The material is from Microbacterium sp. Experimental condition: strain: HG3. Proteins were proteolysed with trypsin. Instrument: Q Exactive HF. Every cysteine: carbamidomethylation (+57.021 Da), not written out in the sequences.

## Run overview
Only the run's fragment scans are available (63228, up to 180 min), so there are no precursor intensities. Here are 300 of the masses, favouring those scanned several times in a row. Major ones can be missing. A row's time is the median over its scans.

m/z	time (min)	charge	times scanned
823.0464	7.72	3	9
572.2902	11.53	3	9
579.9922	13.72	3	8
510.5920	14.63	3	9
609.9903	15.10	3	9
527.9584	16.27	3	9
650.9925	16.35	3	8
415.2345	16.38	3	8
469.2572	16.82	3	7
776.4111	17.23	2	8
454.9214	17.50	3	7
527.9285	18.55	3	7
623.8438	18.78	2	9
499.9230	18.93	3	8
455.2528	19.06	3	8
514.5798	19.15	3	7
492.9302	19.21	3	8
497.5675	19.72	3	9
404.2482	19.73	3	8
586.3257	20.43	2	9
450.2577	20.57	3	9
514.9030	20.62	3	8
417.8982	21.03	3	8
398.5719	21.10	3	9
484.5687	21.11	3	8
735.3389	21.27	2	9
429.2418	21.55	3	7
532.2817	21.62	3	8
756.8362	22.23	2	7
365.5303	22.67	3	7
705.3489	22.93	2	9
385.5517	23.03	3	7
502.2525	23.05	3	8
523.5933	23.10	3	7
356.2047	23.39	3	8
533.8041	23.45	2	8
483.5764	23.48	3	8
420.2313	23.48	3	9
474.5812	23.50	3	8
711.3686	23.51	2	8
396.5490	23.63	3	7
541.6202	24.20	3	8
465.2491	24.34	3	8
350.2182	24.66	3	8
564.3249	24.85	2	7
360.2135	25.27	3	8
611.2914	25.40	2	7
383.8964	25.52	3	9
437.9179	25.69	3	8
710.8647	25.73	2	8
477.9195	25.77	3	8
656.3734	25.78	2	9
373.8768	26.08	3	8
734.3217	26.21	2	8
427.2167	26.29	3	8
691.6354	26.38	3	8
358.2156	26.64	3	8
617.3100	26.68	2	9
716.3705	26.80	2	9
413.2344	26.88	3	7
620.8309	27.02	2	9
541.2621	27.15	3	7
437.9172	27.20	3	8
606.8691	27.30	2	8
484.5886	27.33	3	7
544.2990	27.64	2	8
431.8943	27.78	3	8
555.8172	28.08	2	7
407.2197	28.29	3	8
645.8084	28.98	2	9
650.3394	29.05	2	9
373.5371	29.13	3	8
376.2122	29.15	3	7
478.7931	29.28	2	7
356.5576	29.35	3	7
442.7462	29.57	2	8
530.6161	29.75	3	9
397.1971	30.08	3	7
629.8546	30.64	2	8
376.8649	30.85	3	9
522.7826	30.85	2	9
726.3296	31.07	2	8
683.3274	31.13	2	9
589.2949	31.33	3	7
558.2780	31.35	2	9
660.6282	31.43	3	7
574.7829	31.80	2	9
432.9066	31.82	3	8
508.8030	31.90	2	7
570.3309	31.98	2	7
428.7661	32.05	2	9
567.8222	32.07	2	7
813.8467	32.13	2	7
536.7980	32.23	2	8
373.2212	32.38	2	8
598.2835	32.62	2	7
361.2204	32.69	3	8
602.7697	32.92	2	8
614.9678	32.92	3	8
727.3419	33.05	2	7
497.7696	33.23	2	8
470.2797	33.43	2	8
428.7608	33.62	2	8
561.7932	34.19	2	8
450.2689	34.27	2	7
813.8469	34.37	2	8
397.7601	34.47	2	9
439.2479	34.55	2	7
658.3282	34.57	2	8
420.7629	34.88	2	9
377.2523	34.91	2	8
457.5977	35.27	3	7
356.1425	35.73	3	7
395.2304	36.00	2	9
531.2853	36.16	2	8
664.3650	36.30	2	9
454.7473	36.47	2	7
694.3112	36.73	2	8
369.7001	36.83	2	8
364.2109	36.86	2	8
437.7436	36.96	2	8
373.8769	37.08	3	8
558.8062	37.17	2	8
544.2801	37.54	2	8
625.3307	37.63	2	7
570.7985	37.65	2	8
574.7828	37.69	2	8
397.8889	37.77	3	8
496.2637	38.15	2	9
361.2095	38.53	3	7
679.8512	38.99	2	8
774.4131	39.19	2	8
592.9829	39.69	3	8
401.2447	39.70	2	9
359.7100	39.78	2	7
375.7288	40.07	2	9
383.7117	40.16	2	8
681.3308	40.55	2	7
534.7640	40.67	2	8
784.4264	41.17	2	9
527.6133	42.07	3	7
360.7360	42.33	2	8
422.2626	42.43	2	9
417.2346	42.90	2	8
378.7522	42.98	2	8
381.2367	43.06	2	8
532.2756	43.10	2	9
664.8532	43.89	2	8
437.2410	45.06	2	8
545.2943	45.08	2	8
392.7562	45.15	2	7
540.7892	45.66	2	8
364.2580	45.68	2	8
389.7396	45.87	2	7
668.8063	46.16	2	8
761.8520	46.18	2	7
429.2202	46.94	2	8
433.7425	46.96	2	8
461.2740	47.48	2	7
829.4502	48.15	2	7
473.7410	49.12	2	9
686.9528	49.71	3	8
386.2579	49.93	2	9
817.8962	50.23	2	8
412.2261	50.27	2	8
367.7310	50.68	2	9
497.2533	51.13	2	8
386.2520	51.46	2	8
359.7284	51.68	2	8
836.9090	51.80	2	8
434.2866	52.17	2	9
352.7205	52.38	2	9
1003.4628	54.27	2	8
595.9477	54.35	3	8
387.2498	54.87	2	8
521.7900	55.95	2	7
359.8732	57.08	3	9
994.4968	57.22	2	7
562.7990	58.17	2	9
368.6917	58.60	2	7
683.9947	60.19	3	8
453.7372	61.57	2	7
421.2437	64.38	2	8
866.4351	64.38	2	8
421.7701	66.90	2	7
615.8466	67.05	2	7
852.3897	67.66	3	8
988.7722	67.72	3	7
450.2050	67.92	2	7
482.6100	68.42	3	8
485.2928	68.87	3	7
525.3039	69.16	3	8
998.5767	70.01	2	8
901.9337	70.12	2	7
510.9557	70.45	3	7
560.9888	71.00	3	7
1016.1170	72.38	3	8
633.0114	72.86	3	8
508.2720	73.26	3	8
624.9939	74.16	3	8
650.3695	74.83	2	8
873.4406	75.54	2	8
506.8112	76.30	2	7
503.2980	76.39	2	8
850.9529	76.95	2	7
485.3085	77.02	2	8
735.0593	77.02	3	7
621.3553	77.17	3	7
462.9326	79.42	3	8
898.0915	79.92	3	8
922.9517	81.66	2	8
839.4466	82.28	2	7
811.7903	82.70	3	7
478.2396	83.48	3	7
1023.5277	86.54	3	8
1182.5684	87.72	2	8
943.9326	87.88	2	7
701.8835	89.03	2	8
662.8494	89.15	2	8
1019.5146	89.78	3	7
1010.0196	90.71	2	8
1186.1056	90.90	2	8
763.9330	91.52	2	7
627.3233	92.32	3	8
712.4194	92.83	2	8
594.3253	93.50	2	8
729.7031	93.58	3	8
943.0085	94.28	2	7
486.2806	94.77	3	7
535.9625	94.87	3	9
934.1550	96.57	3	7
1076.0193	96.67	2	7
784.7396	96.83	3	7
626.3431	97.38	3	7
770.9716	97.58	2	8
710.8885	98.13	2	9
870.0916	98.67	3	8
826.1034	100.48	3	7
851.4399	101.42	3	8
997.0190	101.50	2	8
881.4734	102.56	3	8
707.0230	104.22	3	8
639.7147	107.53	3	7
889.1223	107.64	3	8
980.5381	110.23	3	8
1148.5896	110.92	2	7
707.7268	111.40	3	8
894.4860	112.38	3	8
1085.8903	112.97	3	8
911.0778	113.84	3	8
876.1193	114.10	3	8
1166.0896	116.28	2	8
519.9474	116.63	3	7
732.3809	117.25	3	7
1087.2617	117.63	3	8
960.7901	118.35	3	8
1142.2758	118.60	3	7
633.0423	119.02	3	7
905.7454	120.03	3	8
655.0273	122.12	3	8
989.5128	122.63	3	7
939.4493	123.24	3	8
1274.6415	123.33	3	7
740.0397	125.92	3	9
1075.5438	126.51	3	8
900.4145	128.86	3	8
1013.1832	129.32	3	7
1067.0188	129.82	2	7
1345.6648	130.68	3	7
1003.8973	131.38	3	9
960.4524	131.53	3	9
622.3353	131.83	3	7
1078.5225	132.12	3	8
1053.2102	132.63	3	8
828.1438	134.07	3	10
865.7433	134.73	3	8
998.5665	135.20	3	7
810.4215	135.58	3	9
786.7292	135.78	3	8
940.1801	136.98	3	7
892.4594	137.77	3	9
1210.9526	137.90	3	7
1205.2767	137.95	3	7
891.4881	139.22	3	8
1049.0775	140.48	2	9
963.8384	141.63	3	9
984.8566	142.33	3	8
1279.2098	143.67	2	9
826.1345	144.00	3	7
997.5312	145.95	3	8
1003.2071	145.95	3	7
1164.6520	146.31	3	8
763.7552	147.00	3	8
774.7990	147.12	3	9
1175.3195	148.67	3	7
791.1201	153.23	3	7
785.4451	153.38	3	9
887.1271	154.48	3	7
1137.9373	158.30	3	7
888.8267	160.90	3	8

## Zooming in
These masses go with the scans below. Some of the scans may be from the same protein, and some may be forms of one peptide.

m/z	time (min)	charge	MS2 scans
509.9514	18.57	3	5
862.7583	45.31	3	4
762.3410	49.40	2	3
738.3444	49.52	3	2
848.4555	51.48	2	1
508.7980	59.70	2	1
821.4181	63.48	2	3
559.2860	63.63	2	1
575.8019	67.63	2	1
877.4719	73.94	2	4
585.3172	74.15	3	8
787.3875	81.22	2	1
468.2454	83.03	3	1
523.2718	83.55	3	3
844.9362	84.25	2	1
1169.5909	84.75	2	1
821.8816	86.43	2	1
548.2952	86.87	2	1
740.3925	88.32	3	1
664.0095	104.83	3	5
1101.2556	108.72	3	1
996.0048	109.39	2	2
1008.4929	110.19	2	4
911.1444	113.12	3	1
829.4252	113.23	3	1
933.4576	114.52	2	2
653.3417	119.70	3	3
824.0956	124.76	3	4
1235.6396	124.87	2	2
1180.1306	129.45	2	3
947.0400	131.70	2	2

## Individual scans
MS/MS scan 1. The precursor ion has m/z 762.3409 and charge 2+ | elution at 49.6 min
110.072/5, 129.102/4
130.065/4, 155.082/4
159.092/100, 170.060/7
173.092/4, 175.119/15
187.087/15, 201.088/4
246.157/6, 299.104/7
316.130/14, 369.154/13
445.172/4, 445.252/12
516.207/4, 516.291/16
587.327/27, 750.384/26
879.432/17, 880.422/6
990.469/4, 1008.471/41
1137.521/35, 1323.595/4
Assignments: y(1) 175.119 | y(2) 246.157 | y(4) 445.252 | y(5) 516.291 | y(6) 587.327 | y(7) 750.384 | y(8) 879.432 | y(9) 1008.471 | y(10) 1137.521 | y(11) 1323.595 | b(2) 201.088 | b(4) 516.207 | y(9)-H2O 990.469 | b(3)-H2O 369.154 | a(2) 173.092 | int WE 316.130 | int WEQ[Deamidated] 445.172 | immonium W 159.092
Shortlist:
1. EAWEQ[Deamidated]EYAAAQAR	very high

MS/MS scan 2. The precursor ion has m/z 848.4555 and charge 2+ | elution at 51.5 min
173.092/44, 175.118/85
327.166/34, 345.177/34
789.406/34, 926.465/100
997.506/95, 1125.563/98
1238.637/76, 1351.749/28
Assignments: y(1) 175.118 | y(7) 789.406 | y(8) 926.465 | y(9) 997.506 | y(10) 1125.563 | y(11) 1238.637 | y(12) 1351.749 | b(2) 173.092 | b(4) 345.177 | b(4)-H2O 327.166
Shortlist:
1. TAATLLQAHSDLEGIR	very high

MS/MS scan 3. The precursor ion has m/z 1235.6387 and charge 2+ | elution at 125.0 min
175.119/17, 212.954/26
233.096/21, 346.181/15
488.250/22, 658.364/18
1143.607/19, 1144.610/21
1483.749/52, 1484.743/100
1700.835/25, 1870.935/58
Assignments: y(1) 175.119 | y(11) 1143.607 | y(15) 1483.749 | b(2) 233.096 | b(3) 346.181 | b(5) 488.250 | b(7) 658.364 | y(11) isotope 1144.610
Shortlist:
1. TMLAALGLDTPGADGALSPVEALMR	high

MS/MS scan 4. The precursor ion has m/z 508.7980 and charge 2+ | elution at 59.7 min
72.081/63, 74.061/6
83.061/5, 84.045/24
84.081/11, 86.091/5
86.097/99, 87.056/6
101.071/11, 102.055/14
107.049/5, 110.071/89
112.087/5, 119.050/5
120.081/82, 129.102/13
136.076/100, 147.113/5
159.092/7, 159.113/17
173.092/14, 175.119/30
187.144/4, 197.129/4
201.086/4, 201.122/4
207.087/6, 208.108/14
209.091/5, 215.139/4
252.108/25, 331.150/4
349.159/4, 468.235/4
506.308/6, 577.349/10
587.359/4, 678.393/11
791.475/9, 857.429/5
Assignments: y(1) 175.119 | y(4) 506.308 | y(5) 577.349 | y(6) 678.393 | y(7) 791.475 | b(2)-H2O 208.108 | b(2)-NH3 209.091 | a(1) 101.071 | immonium T 74.061 | immonium Q-NH3 84.045 | immonium L/I 86.097 | immonium R-NH3 112.087 | immonium F 120.081
Shortlist:
1. QPLTAAFLR	very high

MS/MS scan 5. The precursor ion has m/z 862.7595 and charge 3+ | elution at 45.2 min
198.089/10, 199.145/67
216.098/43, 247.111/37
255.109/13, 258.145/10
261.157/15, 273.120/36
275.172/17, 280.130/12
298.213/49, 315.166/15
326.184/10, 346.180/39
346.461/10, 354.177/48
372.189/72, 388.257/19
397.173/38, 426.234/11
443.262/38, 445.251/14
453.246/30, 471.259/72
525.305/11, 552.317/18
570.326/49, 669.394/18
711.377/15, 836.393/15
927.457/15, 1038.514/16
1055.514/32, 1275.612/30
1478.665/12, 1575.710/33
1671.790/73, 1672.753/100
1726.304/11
Assignments: y(2) 275.172 | y(3) 388.257 | y(6) 711.377 | y(8) 927.457 | y(10) 1055.514 | y(12) 1275.612 | y(16) 2+ 836.393 | b(4) 372.189 | b(5) 471.259 | b(6) 570.326 | b(7) 669.394 | y(2)-NH3 258.145 | b(4)-H2O 354.177 | b(5)-H2O 453.246 | b(6)-H2O 552.317 | a(5) 443.262 | int SQ-H2O 198.089 | int VV 199.145 | int SQ 216.098 | int VM[Oxidation] 247.111 | int GSQ-H2O 255.109 | int GSQ 273.120 | int VVV 298.213 | int SQV 315.166 | int VVM[Oxidation] 346.180 | int PPSD 397.173 | int VVVM[Oxidation] 445.251
Shortlist:
1. VGSQVVVVM[Oxidation]PPSDGYGASEGHELQK	high

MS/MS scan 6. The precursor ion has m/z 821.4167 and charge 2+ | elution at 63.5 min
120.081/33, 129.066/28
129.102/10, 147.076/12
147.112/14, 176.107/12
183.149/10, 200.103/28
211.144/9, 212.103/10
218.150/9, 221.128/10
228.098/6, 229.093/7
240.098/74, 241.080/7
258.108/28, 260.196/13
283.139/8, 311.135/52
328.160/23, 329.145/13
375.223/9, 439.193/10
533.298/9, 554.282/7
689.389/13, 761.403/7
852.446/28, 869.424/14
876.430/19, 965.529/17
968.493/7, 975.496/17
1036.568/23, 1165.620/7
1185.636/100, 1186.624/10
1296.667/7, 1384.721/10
Assignments: y(1) 147.112 | y(2) 260.196 | y(3) 375.223 | y(6) 689.389 | y(7) 852.446 | y(8) 965.529 | y(9) 1036.568 | y(10) 1165.620 | y(1)-H2O 129.102 | a(2) 221.128 | immonium F 120.081
Shortlist:
1. FTNNEALYSNLDIK	high

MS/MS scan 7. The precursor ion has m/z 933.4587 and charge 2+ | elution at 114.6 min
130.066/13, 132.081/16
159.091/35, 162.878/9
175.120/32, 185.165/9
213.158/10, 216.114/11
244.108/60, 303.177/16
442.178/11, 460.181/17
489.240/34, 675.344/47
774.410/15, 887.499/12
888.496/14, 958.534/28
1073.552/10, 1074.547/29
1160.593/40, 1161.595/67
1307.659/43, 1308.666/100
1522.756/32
Assignments: y(1) 175.120 | y(2) 303.177 | y(4) 489.240 | y(6) 675.344 | y(7) 774.410 | y(8) 887.499 | y(9) 958.534 | y(10) 1073.552 | y(11) 1160.593 | y(12) 1307.659 | b(2) 244.108 | b(4) 460.181 | b(4)-H2O 442.178 | a(2) 216.114 | int LV-CO 185.165 | int LV 213.158 | immonium W 159.091
Shortlist:
1. GWTDVFSDALVSVGEQR	very high

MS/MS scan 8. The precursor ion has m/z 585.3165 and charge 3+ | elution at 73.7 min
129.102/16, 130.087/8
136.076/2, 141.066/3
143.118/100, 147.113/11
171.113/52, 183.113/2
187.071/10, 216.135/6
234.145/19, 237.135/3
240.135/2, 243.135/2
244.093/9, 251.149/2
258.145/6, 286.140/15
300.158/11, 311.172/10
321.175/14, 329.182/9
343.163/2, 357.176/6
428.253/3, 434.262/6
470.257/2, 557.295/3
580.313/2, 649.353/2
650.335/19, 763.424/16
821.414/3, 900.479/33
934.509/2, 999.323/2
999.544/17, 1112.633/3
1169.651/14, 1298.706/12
Assignments: y(1) 147.113 | y(2) 234.145 | y(3) 321.175 | y(4) 434.262 | y(6) 650.335 | y(7) 763.424 | y(8) 900.479 | y(9) 999.544 | y(10) 1112.633 | y(11) 1169.651 | y(12) 1298.706 | b(2) 171.113 | b(3) 286.140 | b(4) 343.163 | y(1)-H2O 129.102 | y(1)-NH3 130.087 | y(2)-H2O 216.135 | a(2) 143.118 | a(3) 258.145 | int AD 187.071 | int VH 237.135 | int IE 243.135 | int ADG 244.093 | int HI 251.149 | int GIE 300.158 | int ADGI 357.176
Shortlist:
1. VADGIEGLVHISELSSK	very high

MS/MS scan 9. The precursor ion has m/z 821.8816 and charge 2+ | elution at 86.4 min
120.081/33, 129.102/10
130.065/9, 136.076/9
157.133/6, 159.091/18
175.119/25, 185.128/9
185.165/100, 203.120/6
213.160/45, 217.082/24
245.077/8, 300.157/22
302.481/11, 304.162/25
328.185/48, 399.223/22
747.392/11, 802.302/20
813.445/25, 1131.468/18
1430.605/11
Assignments: y(6) 802.302 | y(9) 1131.468 | y(12) 1430.605 | b(2) 213.160 | b(3) 328.185 | b(4) 399.223 | y(2)-H2O 217.082 | a(2) 185.165 | int AI-CO 157.133 | int AI 185.128 | int ED 245.077 | int LDA 300.157 | immonium W 159.091
Shortlist:
1. VLDAIDTLHWEDES	high

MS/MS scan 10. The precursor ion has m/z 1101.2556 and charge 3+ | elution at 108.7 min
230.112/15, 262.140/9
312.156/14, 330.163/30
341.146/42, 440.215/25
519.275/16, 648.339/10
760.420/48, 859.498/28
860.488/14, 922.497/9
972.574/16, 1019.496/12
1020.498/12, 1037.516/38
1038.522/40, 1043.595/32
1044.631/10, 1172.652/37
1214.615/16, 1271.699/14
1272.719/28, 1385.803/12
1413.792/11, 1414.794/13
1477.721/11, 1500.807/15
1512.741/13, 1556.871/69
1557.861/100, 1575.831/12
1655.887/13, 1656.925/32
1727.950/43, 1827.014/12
Assignments: y(2) 262.140 | y(4) 519.275 | y(6) 760.420 | y(7) 859.498 | y(8) 972.574 | y(9) 1043.595 | y(10) 1172.652 | y(11) 1271.699 | y(14) 1556.871 | b(3) 330.163 | b(8) 922.497 | b(9) 1037.516 | b(14) 1575.831 | b(3)-H2O 312.156 | b(9)-H2O 1019.496 | b(9)-NH3 1020.498 | int PNE 341.146 | int PNEV 440.215 | b(9) isotope 1038.522 | y(14) isotope 1557.861
Shortlist:
1. ELSIKHDVDPNEVVAVGDLVEALVLQKEDK	high

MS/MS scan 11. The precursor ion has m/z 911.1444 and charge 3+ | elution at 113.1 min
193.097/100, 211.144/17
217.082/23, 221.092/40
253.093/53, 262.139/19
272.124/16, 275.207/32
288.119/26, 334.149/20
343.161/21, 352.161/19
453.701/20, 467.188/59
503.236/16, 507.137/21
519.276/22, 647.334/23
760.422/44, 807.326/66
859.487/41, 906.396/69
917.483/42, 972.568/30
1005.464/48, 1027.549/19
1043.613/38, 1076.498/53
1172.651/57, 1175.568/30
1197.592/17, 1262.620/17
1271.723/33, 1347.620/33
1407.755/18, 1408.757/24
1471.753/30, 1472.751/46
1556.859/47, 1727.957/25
Relative to scan 10, the neutral mass is about 570.33 Da lighter. Recurring here: scan 10's y(4), y(6), y(7), y(8), y(9), y(10), y(11) and y(14). Shifted by that mass: scan 10's b(8) to 352.161 (b(3) here), b(9) to 467.188 (b(4) here).
Assignments: y(2) 262.139 | y(4) 519.276 | y(5) 647.334 | y(6) 760.422 | y(7) 859.487 | y(8) 972.568 | y(9) 1043.613 | y(10) 1172.651 | y(11) 1271.723 | y(14) 1556.859 | b(2) 253.093 | b(3) 352.161 | b(4) 467.188 | b(7) 807.326 | b(8) 906.396 | b(8) 2+ 453.701 | b(9) 1005.464 | b(9) 2+ 503.236 | b(10) 1076.498 | b(11) 1175.568 | b(13) 1347.620 | b(3)-H2O 334.149 | int VGD 272.124 | int NEV 343.161
Shortlist:
1. HDVDPNEVVAVGDLVEALVLQKEDK	very high

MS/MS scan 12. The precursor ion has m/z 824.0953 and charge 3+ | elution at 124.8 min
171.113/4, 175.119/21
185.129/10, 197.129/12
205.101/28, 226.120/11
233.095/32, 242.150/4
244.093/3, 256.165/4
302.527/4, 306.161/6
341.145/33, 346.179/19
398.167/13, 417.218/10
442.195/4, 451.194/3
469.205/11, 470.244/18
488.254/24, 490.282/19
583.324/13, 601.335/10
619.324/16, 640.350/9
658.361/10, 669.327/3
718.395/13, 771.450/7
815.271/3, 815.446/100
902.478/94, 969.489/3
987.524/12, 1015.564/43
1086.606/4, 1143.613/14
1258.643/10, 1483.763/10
The same neutral mass as scan 3, in a different charge state and at about the same time. Shared peaks include scan 3's b(2), b(3), b(5), b(7), y(1), y(11) and y(15).
Assignments: y(1) 175.119 | y(2) 306.161 | y(4) 490.282 | y(5) 619.324 | y(6) 718.395 | y(7) 815.446 | y(8) 902.478 | y(9) 1015.564 | y(10) 1086.606 | y(11) 1143.613 | y(12) 1258.643 | y(15) 1483.763 | b(2) 233.095 | b(3) 346.179 | b(4) 417.218 | b(5) 488.254 | b(6) 601.335 | b(7) 658.361 | b(8) 771.450 | b(10) 987.524 | b(5)-H2O 470.244 | b(6)-H2O 583.324 | b(7)-H2O 640.350 | a(2) 205.101 | int LG 171.113 | int LA 185.129 | int PV 197.129 | int PGA 226.120 | int ALG 242.150 | int GAD 244.093 | int LAA 256.165 | int PGAD 341.145 | int PGADG 398.167 | int PGADGA 469.205
Shortlist:
1. TMLAALGLDTPGADGALSPVEALMR	very high

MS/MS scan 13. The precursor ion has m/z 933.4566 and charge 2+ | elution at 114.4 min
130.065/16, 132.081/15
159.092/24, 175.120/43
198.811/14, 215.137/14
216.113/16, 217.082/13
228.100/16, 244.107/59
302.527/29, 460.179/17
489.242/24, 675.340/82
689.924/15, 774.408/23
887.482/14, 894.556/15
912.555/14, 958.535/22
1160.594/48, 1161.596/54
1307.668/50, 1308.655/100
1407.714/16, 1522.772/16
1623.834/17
Same precursor as scan 7 and at about the same time. The peaks in common include scan 7's y(1), y(4), y(6), y(7), y(8), y(9), y(11) and y(12).
Assignments: y(1) 175.120 | y(4) 489.242 | y(6) 675.340 | y(7) 774.408 | y(8) 887.482 | y(9) 958.535 | y(11) 1160.594 | y(12) 1307.668 | b(2) 244.107 | b(4) 460.179 | a(2) 216.113 | int TD 217.082 | immonium W 159.092 | y(11) isotope 1161.596
Shortlist:
1. GWTDVFSDALVSVGEQR	very high

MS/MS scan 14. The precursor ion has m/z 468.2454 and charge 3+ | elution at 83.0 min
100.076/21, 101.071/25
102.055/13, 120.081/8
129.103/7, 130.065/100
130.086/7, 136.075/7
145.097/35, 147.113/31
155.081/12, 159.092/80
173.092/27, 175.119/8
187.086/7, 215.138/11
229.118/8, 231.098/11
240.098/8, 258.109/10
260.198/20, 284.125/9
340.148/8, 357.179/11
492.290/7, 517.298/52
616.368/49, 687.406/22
Assignments: y(1) 147.113 | y(2) 260.198 | y(4) 517.298 | y(5) 616.368 | y(6) 687.406 | b(2) 173.092 | y(1)-H2O 129.103 | y(1)-NH3 130.086 | b(2)-H2O 155.081 | b(3)-H2O 284.125 | a(2) 145.097 | int LD 229.118 | int TE 231.098 | int EQ-H2O 240.098 | int EQ 258.109 | int VEQ 357.179 | immonium Q 101.071 | immonium E 102.055 | immonium W 159.092
Shortlist:
1. ATELDWAVEQLK	high
2. ATEIDWAVEQLK	very low
The I/L forms fit the peaks equally well.

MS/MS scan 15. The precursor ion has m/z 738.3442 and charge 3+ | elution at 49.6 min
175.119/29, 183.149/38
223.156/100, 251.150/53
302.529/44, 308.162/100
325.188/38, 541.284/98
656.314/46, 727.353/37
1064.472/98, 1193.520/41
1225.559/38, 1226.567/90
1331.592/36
Assignments: y(1) 175.119 | y(5) 541.284 | y(6) 656.314 | y(7) 727.353 | y(10) 1064.472 | y(11) 1193.520 | b(3) 325.188 | b(3)-NH3 308.162
Shortlist:
1. NPLYFTFHESSYADGHATR	high

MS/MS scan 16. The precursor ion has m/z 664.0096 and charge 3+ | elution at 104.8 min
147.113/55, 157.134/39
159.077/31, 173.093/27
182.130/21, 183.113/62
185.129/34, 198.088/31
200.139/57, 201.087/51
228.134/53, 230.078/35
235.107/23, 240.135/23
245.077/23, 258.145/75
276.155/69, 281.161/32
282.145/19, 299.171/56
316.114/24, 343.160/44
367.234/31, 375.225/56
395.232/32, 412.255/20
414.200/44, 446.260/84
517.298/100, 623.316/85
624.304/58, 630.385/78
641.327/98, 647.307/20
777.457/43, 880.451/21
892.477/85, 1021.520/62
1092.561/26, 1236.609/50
Assignments: y(1) 147.113 | y(2) 276.155 | y(3) 375.225 | y(4) 446.260 | y(5) 517.298 | y(6) 630.385 | y(7) 777.457 | y(8) 892.477 | y(9) 1021.520 | y(10) 1092.561 | y(12) 1236.609 | b(2) 228.134 | b(3) 299.171 | b(4) 412.255 | b(6) 641.327 | y(2)-H2O 258.145 | b(3)-H2O 281.161 | b(3)-NH3 282.145 | b(4)-NH3 395.232 | b(6)-H2O 623.316 | b(6)-NH3 624.304 | b(9)-H2O 880.451 | a(2) 200.139 | int AI-CO 157.134 | int SA 159.077 | int AE-CO 173.093 | int AI 185.129 | int AE 201.087 | int ND 230.078 | int ED 245.077 | int AED 316.114 | int IND 343.160 | int AIND 414.200
Shortlist:
1. QVAINDIGSAEDFLAAVEK	very high

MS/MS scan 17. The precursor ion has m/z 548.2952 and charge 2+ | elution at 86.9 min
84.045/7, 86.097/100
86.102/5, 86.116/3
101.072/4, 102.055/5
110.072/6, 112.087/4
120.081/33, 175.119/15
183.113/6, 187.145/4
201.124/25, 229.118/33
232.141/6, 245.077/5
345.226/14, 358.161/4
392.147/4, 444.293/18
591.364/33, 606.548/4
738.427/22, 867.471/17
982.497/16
Assignments: y(1) 175.119 | y(2) 232.141 | y(3) 345.226 | y(4) 444.293 | y(5) 591.364 | y(6) 738.427 | y(7) 867.471 | y(8) 982.497 | b(2) 229.118 | b(3) 358.161 | a(2) 201.124 | int DE 245.077 | int DEF 392.147 | immonium E-H2O 84.045 | immonium L/I 86.097 | immonium E 102.055 | immonium R-NH3 112.087 | immonium F 120.081
Shortlist:
1. LDEFFVLGR	very high

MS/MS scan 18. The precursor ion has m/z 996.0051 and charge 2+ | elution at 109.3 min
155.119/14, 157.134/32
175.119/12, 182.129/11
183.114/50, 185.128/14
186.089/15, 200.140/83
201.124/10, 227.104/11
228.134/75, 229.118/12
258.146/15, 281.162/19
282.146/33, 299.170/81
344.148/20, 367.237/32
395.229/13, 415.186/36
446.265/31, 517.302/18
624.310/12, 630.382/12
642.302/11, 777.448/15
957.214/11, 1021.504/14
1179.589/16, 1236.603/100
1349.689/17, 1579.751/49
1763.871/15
Relative to scan 16, the neutral mass is about 0.99 Da heavier. Recurring here: scan 16's b(2), b(3), y(4), y(5), y(6), y(7), y(9) and y(12). Moved by the same mass: scan 16's b(6) to 642.302.
Assignments: y(4) 446.265 | y(5) 517.302 | y(6) 630.382 | y(7) 777.448 | y(9) 1021.504 | y(11) 1179.589 | y(12) 1236.603 | y(13) 1349.689 | y(15) 1579.751 | y(17) 1763.871 | b(2) 228.134 | b(3) 299.170 | b(6) 642.302 | y(2)-H2O 258.146 | b(3)-H2O 281.162 | b(3)-NH3 282.146 | b(4)-NH3 395.229 | b(6)-H2O 624.310 | a(2) 200.140 | int AI-CO 157.134 | int AI 185.128 | int IN[Deamidated]-CO 201.124 | int IN[Deamidated] 229.118 | int AIN[Deamidated]D 415.186
Shortlist:
1. QVAIN[Deamidated]DIGSAEDFLAAVEK	very high

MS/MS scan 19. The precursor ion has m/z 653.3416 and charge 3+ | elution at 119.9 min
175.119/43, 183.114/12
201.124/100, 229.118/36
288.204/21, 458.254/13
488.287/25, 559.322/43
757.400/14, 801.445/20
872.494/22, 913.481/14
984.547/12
Assignments: y(1) 175.119 | y(2) 288.204 | y(4) 488.287 | y(5) 559.322 | y(7) 801.445 | y(8) 872.494 | b(2) 229.118 | y(17)-NH3 2+ 913.481 | a(2) 201.124
Shortlist:
1. DLDALSTEQLAELAAEIR	high

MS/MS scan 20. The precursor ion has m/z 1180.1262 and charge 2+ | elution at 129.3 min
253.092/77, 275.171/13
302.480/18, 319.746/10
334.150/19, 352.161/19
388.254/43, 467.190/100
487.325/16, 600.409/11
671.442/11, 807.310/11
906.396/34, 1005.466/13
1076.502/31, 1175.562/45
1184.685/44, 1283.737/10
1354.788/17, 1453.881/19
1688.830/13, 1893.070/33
Relative to scan 11, this peptide measures about 372.17 Da lighter. Recurring here: scan 11's b(2), b(3), b(4), b(8), b(9), b(10) and b(11). Shifted by that mass: that scan's y(6) to 388.254 (y(3) here), y(7) to 487.325 (y(4) here), y(8) to 600.409 (y(5) here), y(9) to 671.442 (y(6) here), y(14) to 1184.685 (y(11) here).
Assignments: y(2) 275.171 | y(3) 388.254 | y(4) 487.325 | y(5) 600.409 | y(6) 671.442 | y(11) 1184.685 | y(12) 1283.737 | y(13) 1354.788 | y(14) 1453.881 | y(18) 1893.070 | b(2) 253.092 | b(3) 352.161 | b(4) 467.190 | b(8) 906.396 | b(9) 1005.466 | b(10) 1076.502 | b(11) 1175.562 | b(16) 1688.830 | b(3)-H2O 334.150
Shortlist:
1. HDVDPNEVVAVGDLVEALVLQK	very high

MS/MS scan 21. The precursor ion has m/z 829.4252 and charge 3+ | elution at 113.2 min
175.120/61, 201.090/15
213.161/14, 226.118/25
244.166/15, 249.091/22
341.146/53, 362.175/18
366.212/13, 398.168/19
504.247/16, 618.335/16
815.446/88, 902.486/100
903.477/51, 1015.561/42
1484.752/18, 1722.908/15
Relative to scan 12, the neutral mass is about 15.99 Da heavier. Recurring here: scan 12's y(1), y(7), y(8) and y(9). Moved by the same mass: scan 12's b(2) to 249.091, b(3) to 362.175, b(5) to 504.247.
Assignments: y(1) 175.120 | y(7) 815.446 | y(8) 902.486 | y(9) 1015.561 | b(2) 249.091 | b(3) 362.175 | b(5) 504.247 | int PGA 226.118 | int PGAD 341.146 | int PGADG 398.168
Shortlist:
1. TM[Oxidation]LAALGLDTPGADGALSPVEALMR	high

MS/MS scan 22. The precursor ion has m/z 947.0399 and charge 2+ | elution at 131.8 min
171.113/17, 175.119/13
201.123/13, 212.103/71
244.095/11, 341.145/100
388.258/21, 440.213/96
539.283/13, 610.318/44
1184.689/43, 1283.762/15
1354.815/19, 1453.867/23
Against scan 20, this peptide measures about 466.17 Da lighter. The peaks in common include scan 20's y(3), y(11), y(12), y(13) and y(14). Moved by the same mass: scan 20's b(8) to 440.213 (b(4) here), b(9) to 539.283 (b(5) here), b(10) to 610.318 (b(6) here).
Assignments: y(3) 388.258 | y(11) 1184.689 | y(12) 1283.762 | y(13) 1354.815 | y(14) 1453.867 | b(2) 212.103 | b(3) 341.145 | b(4) 440.213 | b(5) 539.283 | b(6) 610.318 | int VA 171.113 | int NE 244.095
Shortlist:
1. PNEVVAVGDLVEALVLQK	high

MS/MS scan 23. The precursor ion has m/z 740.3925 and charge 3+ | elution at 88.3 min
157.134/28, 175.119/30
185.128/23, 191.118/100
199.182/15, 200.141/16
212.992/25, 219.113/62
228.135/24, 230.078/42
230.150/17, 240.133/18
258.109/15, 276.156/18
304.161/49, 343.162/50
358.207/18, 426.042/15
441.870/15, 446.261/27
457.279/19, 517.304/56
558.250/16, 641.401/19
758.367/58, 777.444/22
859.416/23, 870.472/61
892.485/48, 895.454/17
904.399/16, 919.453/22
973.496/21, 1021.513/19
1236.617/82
Relative to scan 16, this peptide measures about 229.15 Da heavier. Recurring here: that scan's y(2), y(4), y(5), y(7), y(8), y(9) and y(12). Shifted by that mass: that scan's b(2) to 457.279 (b(4) here), b(4) to 641.401 (b(6) here), b(6) to 870.472 (b(8) here).
Assignments: y(2) 276.156 | y(4) 446.261 | y(5) 517.304 | y(7) 777.444 | y(8) 892.485 | y(9) 1021.513 | y(12) 1236.617 | b(2) 230.150 | b(3) 358.207 | b(4) 457.279 | b(6) 641.401 | b(8) 870.472 | int IND 343.162
Shortlist:
1. TKQVAINDIGSAEDFLAAVEK	very high

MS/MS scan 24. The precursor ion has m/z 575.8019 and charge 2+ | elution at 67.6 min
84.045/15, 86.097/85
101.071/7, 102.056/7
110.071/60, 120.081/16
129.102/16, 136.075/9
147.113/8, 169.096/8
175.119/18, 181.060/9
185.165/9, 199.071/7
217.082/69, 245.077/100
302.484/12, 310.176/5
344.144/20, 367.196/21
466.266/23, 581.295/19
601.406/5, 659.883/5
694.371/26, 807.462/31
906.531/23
Assignments: y(1) 147.113 | y(2) 310.176 | y(3) 367.196 | y(4) 466.266 | y(5) 581.295 | y(6) 694.371 | y(7) 807.462 | y(8) 906.531 | b(2) 245.077 | b(3) 344.144 | y(1)-H2O 129.102 | a(2) 217.082 | immonium E-H2O 84.045 | immonium L/I 86.097 | immonium E 102.056 | immonium Y 136.075
Shortlist:
1. DEVLLDVGYK	very high

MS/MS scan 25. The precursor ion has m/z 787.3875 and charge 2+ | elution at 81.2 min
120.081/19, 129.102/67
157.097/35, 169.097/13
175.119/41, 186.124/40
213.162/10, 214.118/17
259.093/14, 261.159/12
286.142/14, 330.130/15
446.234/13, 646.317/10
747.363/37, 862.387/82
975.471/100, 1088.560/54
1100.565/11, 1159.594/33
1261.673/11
Assignments: y(1) 175.119 | y(4) 446.234 | y(6) 646.317 | y(7) 747.363 | y(8) 862.387 | y(9) 975.471 | y(10) 1088.560 | y(11) 1159.594 | b(2) 157.097 | b(3) 286.142 | a(2) 129.102 | int EE 259.093 | int EEA 330.130
Shortlist:
1. GVEEALLDTAEAEAR	very high

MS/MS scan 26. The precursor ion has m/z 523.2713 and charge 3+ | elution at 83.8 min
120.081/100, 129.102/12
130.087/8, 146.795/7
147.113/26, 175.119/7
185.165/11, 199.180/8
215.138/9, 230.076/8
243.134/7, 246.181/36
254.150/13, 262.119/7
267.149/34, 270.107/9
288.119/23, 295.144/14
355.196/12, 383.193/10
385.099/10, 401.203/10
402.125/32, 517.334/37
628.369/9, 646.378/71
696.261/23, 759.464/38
Assignments: y(1) 147.113 | y(2) 246.181 | y(5) 517.334 | y(6) 646.378 | y(7) 759.464 | b(2) 295.144 | b(6) 696.261 | y(1)-H2O 129.102 | y(1)-NH3 130.087 | y(6)-H2O 628.369 | a(2) 267.149 | int TI 215.138 | int ND 230.076 | int IE 243.134 | int FN 262.119 | int EGT-H2O 270.107 | int EGT 288.119 | int IEGT 401.203 | int NDGD 402.125 | immonium F 120.081
Shortlist:
1. FFNDGDIIEGTIVK	very high

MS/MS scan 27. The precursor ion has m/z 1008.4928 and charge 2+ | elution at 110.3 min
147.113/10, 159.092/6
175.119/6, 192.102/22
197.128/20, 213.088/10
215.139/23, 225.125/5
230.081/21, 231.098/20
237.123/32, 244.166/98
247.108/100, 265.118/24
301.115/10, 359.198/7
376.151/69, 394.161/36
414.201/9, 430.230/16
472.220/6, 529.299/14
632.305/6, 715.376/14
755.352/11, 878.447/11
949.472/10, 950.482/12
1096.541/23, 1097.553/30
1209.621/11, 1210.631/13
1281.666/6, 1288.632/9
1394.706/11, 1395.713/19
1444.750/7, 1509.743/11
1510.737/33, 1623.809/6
Assignments: y(1) 147.113 | y(2) 244.166 | y(3) 359.198 | y(4) 430.230 | y(5) 529.299 | y(6) 715.376 | y(7) 878.447 | y(8) 949.472 | y(9) 1096.541 | y(10) 1209.621 | y(13) 1394.706 | y(14) 1509.743 | b(2) 265.118 | b(3) 394.161 | b(2)-H2O 247.108 | b(3)-H2O 376.151 | a(2) 237.123 | int DP 213.088 | int TE 231.098 | int DGGA 301.115 | int WVAD 472.220 | immonium W 159.092 | y(8) isotope 950.482 | y(9) isotope 1097.553 | y(10) isotope 1210.631
Shortlist:
1. YTEIDGGAIFAYWVADPK	very high

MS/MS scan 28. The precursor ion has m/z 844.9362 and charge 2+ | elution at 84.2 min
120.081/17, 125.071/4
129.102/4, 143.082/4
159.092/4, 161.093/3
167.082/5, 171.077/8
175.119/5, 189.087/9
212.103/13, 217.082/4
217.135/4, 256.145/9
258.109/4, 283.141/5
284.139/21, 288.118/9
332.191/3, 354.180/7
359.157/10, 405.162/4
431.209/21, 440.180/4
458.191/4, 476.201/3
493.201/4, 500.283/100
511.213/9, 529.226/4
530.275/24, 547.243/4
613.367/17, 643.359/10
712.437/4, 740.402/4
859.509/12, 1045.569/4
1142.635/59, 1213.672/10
Assignments: y(3) 332.191 | y(5) 500.283 | y(6) 613.367 | y(7) 712.437 | y(8) 859.509 | y(10) 1142.635 | y(11) 1213.672 | b(2) 189.087 | b(4) 405.162 | b(5) 476.201 | b(6) 547.243 | y(1)-H2O 129.102 | b(2)-H2O 171.077 | b(5)-H2O 458.191 | b(6)-H2O 529.226 | a(2) 161.093 | int AA 143.082 | int TD 217.082 | int PW-CO 256.145 | int DAA 258.109 | int PAN 283.141 | int PW 284.139 | int TDA 288.118 | int PANA 354.180 | int TDAA 359.157 | int PWF 431.209 | int PWFV 530.275 | int PWFVI 643.359 | immonium F 120.081 | immonium W 159.092
Shortlist:
1. TSTDAAPWFVIPANAK	very high

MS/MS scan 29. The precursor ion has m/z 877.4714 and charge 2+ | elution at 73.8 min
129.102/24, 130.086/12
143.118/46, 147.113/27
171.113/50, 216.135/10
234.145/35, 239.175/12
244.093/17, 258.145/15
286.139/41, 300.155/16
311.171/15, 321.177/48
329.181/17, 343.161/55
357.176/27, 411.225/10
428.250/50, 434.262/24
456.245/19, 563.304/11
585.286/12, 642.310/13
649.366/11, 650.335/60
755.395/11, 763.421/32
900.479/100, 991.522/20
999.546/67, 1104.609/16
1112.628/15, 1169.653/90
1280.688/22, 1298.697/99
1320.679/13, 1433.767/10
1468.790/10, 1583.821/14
The same neutral mass as scan 8, at another charge and at about the same time. Shared peaks include scan 8's y(4), y(6), y(7), y(8), y(9), y(10), y(11) and y(12).
Assignments: y(1) 147.113 | y(2) 234.145 | y(3) 321.177 | y(4) 434.262 | y(5) 563.304 | y(6) 650.335 | y(7) 763.421 | y(8) 900.479 | y(9) 999.546 | y(10) 1112.628 | y(11) 1169.653 | y(12) 1298.697 | y(14) 1468.790 | y(15) 1583.821 | b(2) 171.113 | b(3) 286.139 | b(4) 343.161 | b(5) 456.245 | b(6) 585.286 | b(7) 642.310 | b(8) 755.395 | b(10) 991.522 | b(11) 1104.609 | b(13) 1320.679 | b(14) 1433.767 | y(1)-H2O 129.102 | y(1)-NH3 130.086 | y(2)-H2O 216.135 | y(12)-H2O 1280.688 | a(2) 143.118 | a(3) 258.145 | a(5) 428.250 | int ADG 244.093 | int GIE 300.155 | int ADGI 357.176
Shortlist:
1. VADGIEGLVHISELSSK	very high

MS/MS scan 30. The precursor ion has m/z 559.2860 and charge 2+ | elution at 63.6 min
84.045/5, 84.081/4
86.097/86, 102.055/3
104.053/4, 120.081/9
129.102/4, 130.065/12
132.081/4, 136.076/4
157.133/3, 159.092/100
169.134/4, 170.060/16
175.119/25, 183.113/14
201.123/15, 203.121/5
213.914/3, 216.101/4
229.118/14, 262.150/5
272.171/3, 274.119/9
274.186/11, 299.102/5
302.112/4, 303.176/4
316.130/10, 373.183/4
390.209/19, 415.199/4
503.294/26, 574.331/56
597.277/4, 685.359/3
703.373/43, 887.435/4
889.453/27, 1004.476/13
Assignments: y(1) 175.119 | y(2) 303.176 | y(3) 390.209 | y(4) 503.294 | y(5) 574.331 | y(6) 703.373 | y(7) 889.453 | y(8) 1004.476 | b(2) 229.118 | b(3) 415.199 | y(3)-NH3 373.183 | y(6)-H2O 685.359 | a(2) 201.123 | int DW-CO 274.119 | int DW 302.112 | int WE 316.130 | immonium E-H2O 84.045 | immonium L/I 86.097 | immonium E 102.055 | immonium W 159.092
Shortlist:
1. LDWEALSQR	very high

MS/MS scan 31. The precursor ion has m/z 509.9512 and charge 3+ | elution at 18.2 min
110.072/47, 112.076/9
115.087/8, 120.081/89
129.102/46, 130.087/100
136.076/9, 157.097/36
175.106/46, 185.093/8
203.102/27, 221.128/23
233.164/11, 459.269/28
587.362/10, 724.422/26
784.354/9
Assignments: y(4) 459.269 | y(5) 587.362 | y(6) 724.422 | b(2) 203.102 | b(2)-H2O 185.093 | a(2) 175.106 | immonium H 110.072 | immonium F 120.081
Shortlist:
1. TTFLNNLHKGQVR	high

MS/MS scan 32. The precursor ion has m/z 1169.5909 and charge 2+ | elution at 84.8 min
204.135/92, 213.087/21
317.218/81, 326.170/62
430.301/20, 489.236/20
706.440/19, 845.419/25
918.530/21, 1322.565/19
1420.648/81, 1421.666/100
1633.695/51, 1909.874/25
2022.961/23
Assignments: y(2) 204.135 | y(3) 317.218 | y(4) 430.301 | y(6) 706.440 | y(8) 918.530 | b(13) 1420.648 | int PD 213.087 | int PDL 326.170 | int PDLY 489.236
Shortlist:
1. VGETFACDREGVVPDLYLLGK	high

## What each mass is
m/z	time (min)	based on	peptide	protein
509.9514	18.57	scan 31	TTFLNNLHKGQVR	rpsA
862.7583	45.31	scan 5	VGSQVVVVM[Oxidation]PPSDGYGASEGHELQK	-
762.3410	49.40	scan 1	EAWEQ[Deamidated]EYAAAQAR	rpsA
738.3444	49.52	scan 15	NPLYFTFHESSYADGHATR	-
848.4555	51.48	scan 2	TAATLLQAHSDLEGIR	-
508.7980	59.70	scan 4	QPLTAAFLR	Uncharacterized protein (A0AAJ5VBQ4)
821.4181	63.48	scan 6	FTNNEALYSNLDIK	dxs
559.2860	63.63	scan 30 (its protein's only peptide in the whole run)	LDWEALSQR	DNA ligase (ATP) (A0A147EZC8) (rests on one peptide)
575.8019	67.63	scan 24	DEVLLDVGYK	rpsA
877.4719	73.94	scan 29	VADGIEGLVHISELSSK	rpsA
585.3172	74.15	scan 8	VADGIEGLVHISELSSK	rpsA
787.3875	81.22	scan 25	GVEEALLDTAEAEAR	-
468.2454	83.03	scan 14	ATELDWAVEQLK	rocD
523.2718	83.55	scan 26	FFNDGDIIEGTIVK	rpsA
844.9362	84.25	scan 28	TSTDAAPWFVIPANAK	-
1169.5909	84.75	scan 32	VGETFACDREGVVPDLYLLGK	rocD
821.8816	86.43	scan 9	VLDAIDTLHWEDES	-
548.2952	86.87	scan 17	LDEFFVLGR	-
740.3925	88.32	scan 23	TKQVAINDIGSAEDFLAAVEK	rpsA
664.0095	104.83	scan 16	QVAINDIGSAEDFLAAVEK	rpsA
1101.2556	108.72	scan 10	ELSIKHDVDPNEVVAVGDLVEALVLQKEDK	rpsA
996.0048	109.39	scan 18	QVAIN[Deamidated]DIGSAEDFLAAVEK	rpsA
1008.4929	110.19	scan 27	YTEIDGGAIFAYWVADPK	-
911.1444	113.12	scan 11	HDVDPNEVVAVGDLVEALVLQKEDK	rpsA
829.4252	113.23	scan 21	TM[Oxidation]LAALGLDTPGADGALSPVEALMR	-
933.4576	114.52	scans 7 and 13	GWTDVFSDALVSVGEQR	dxs
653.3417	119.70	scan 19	DLDALSTEQLAELAAEIR	dxs
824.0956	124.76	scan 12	TMLAALGLDTPGADGALSPVEALMR	-
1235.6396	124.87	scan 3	TMLAALGLDTPGADGALSPVEALMR	-
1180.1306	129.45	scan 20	HDVDPNEVVAVGDLVEALVLQK	rpsA
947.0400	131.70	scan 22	PNEVVAVGDLVEALVLQK	rpsA

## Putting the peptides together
- Scans 1, 8, 10, 11, 16, 18, 20, 22, 23, 24, 26, 29 and 31: 11 peptides of 30S ribosomal protein S1 (rpsA, A0ACD4B9M4, Microbacterium maritypicum). These scans cover residues 10-30, 34-47, 51-60, 69-98, 202-214, 315-331 and 417-429 of its 484 residues.
- Scans 6, 7, 13 and 19: 3 peptides of 1-deoxy-D-xylulose-5-phosphate synthase (dxs, A0AAD3X5I3, Microbacterium maritypicum). These scans cover residues 12-29, 235-248 and 318-334 of its 646 residues.
- Scans 14 and 32: 2 peptides of ornithine aminotransferase (rocD, A0AAJ5VAC7, Microbacterium maritypicum). These scans cover residues 236-256 and 385-396 of its 401 residues.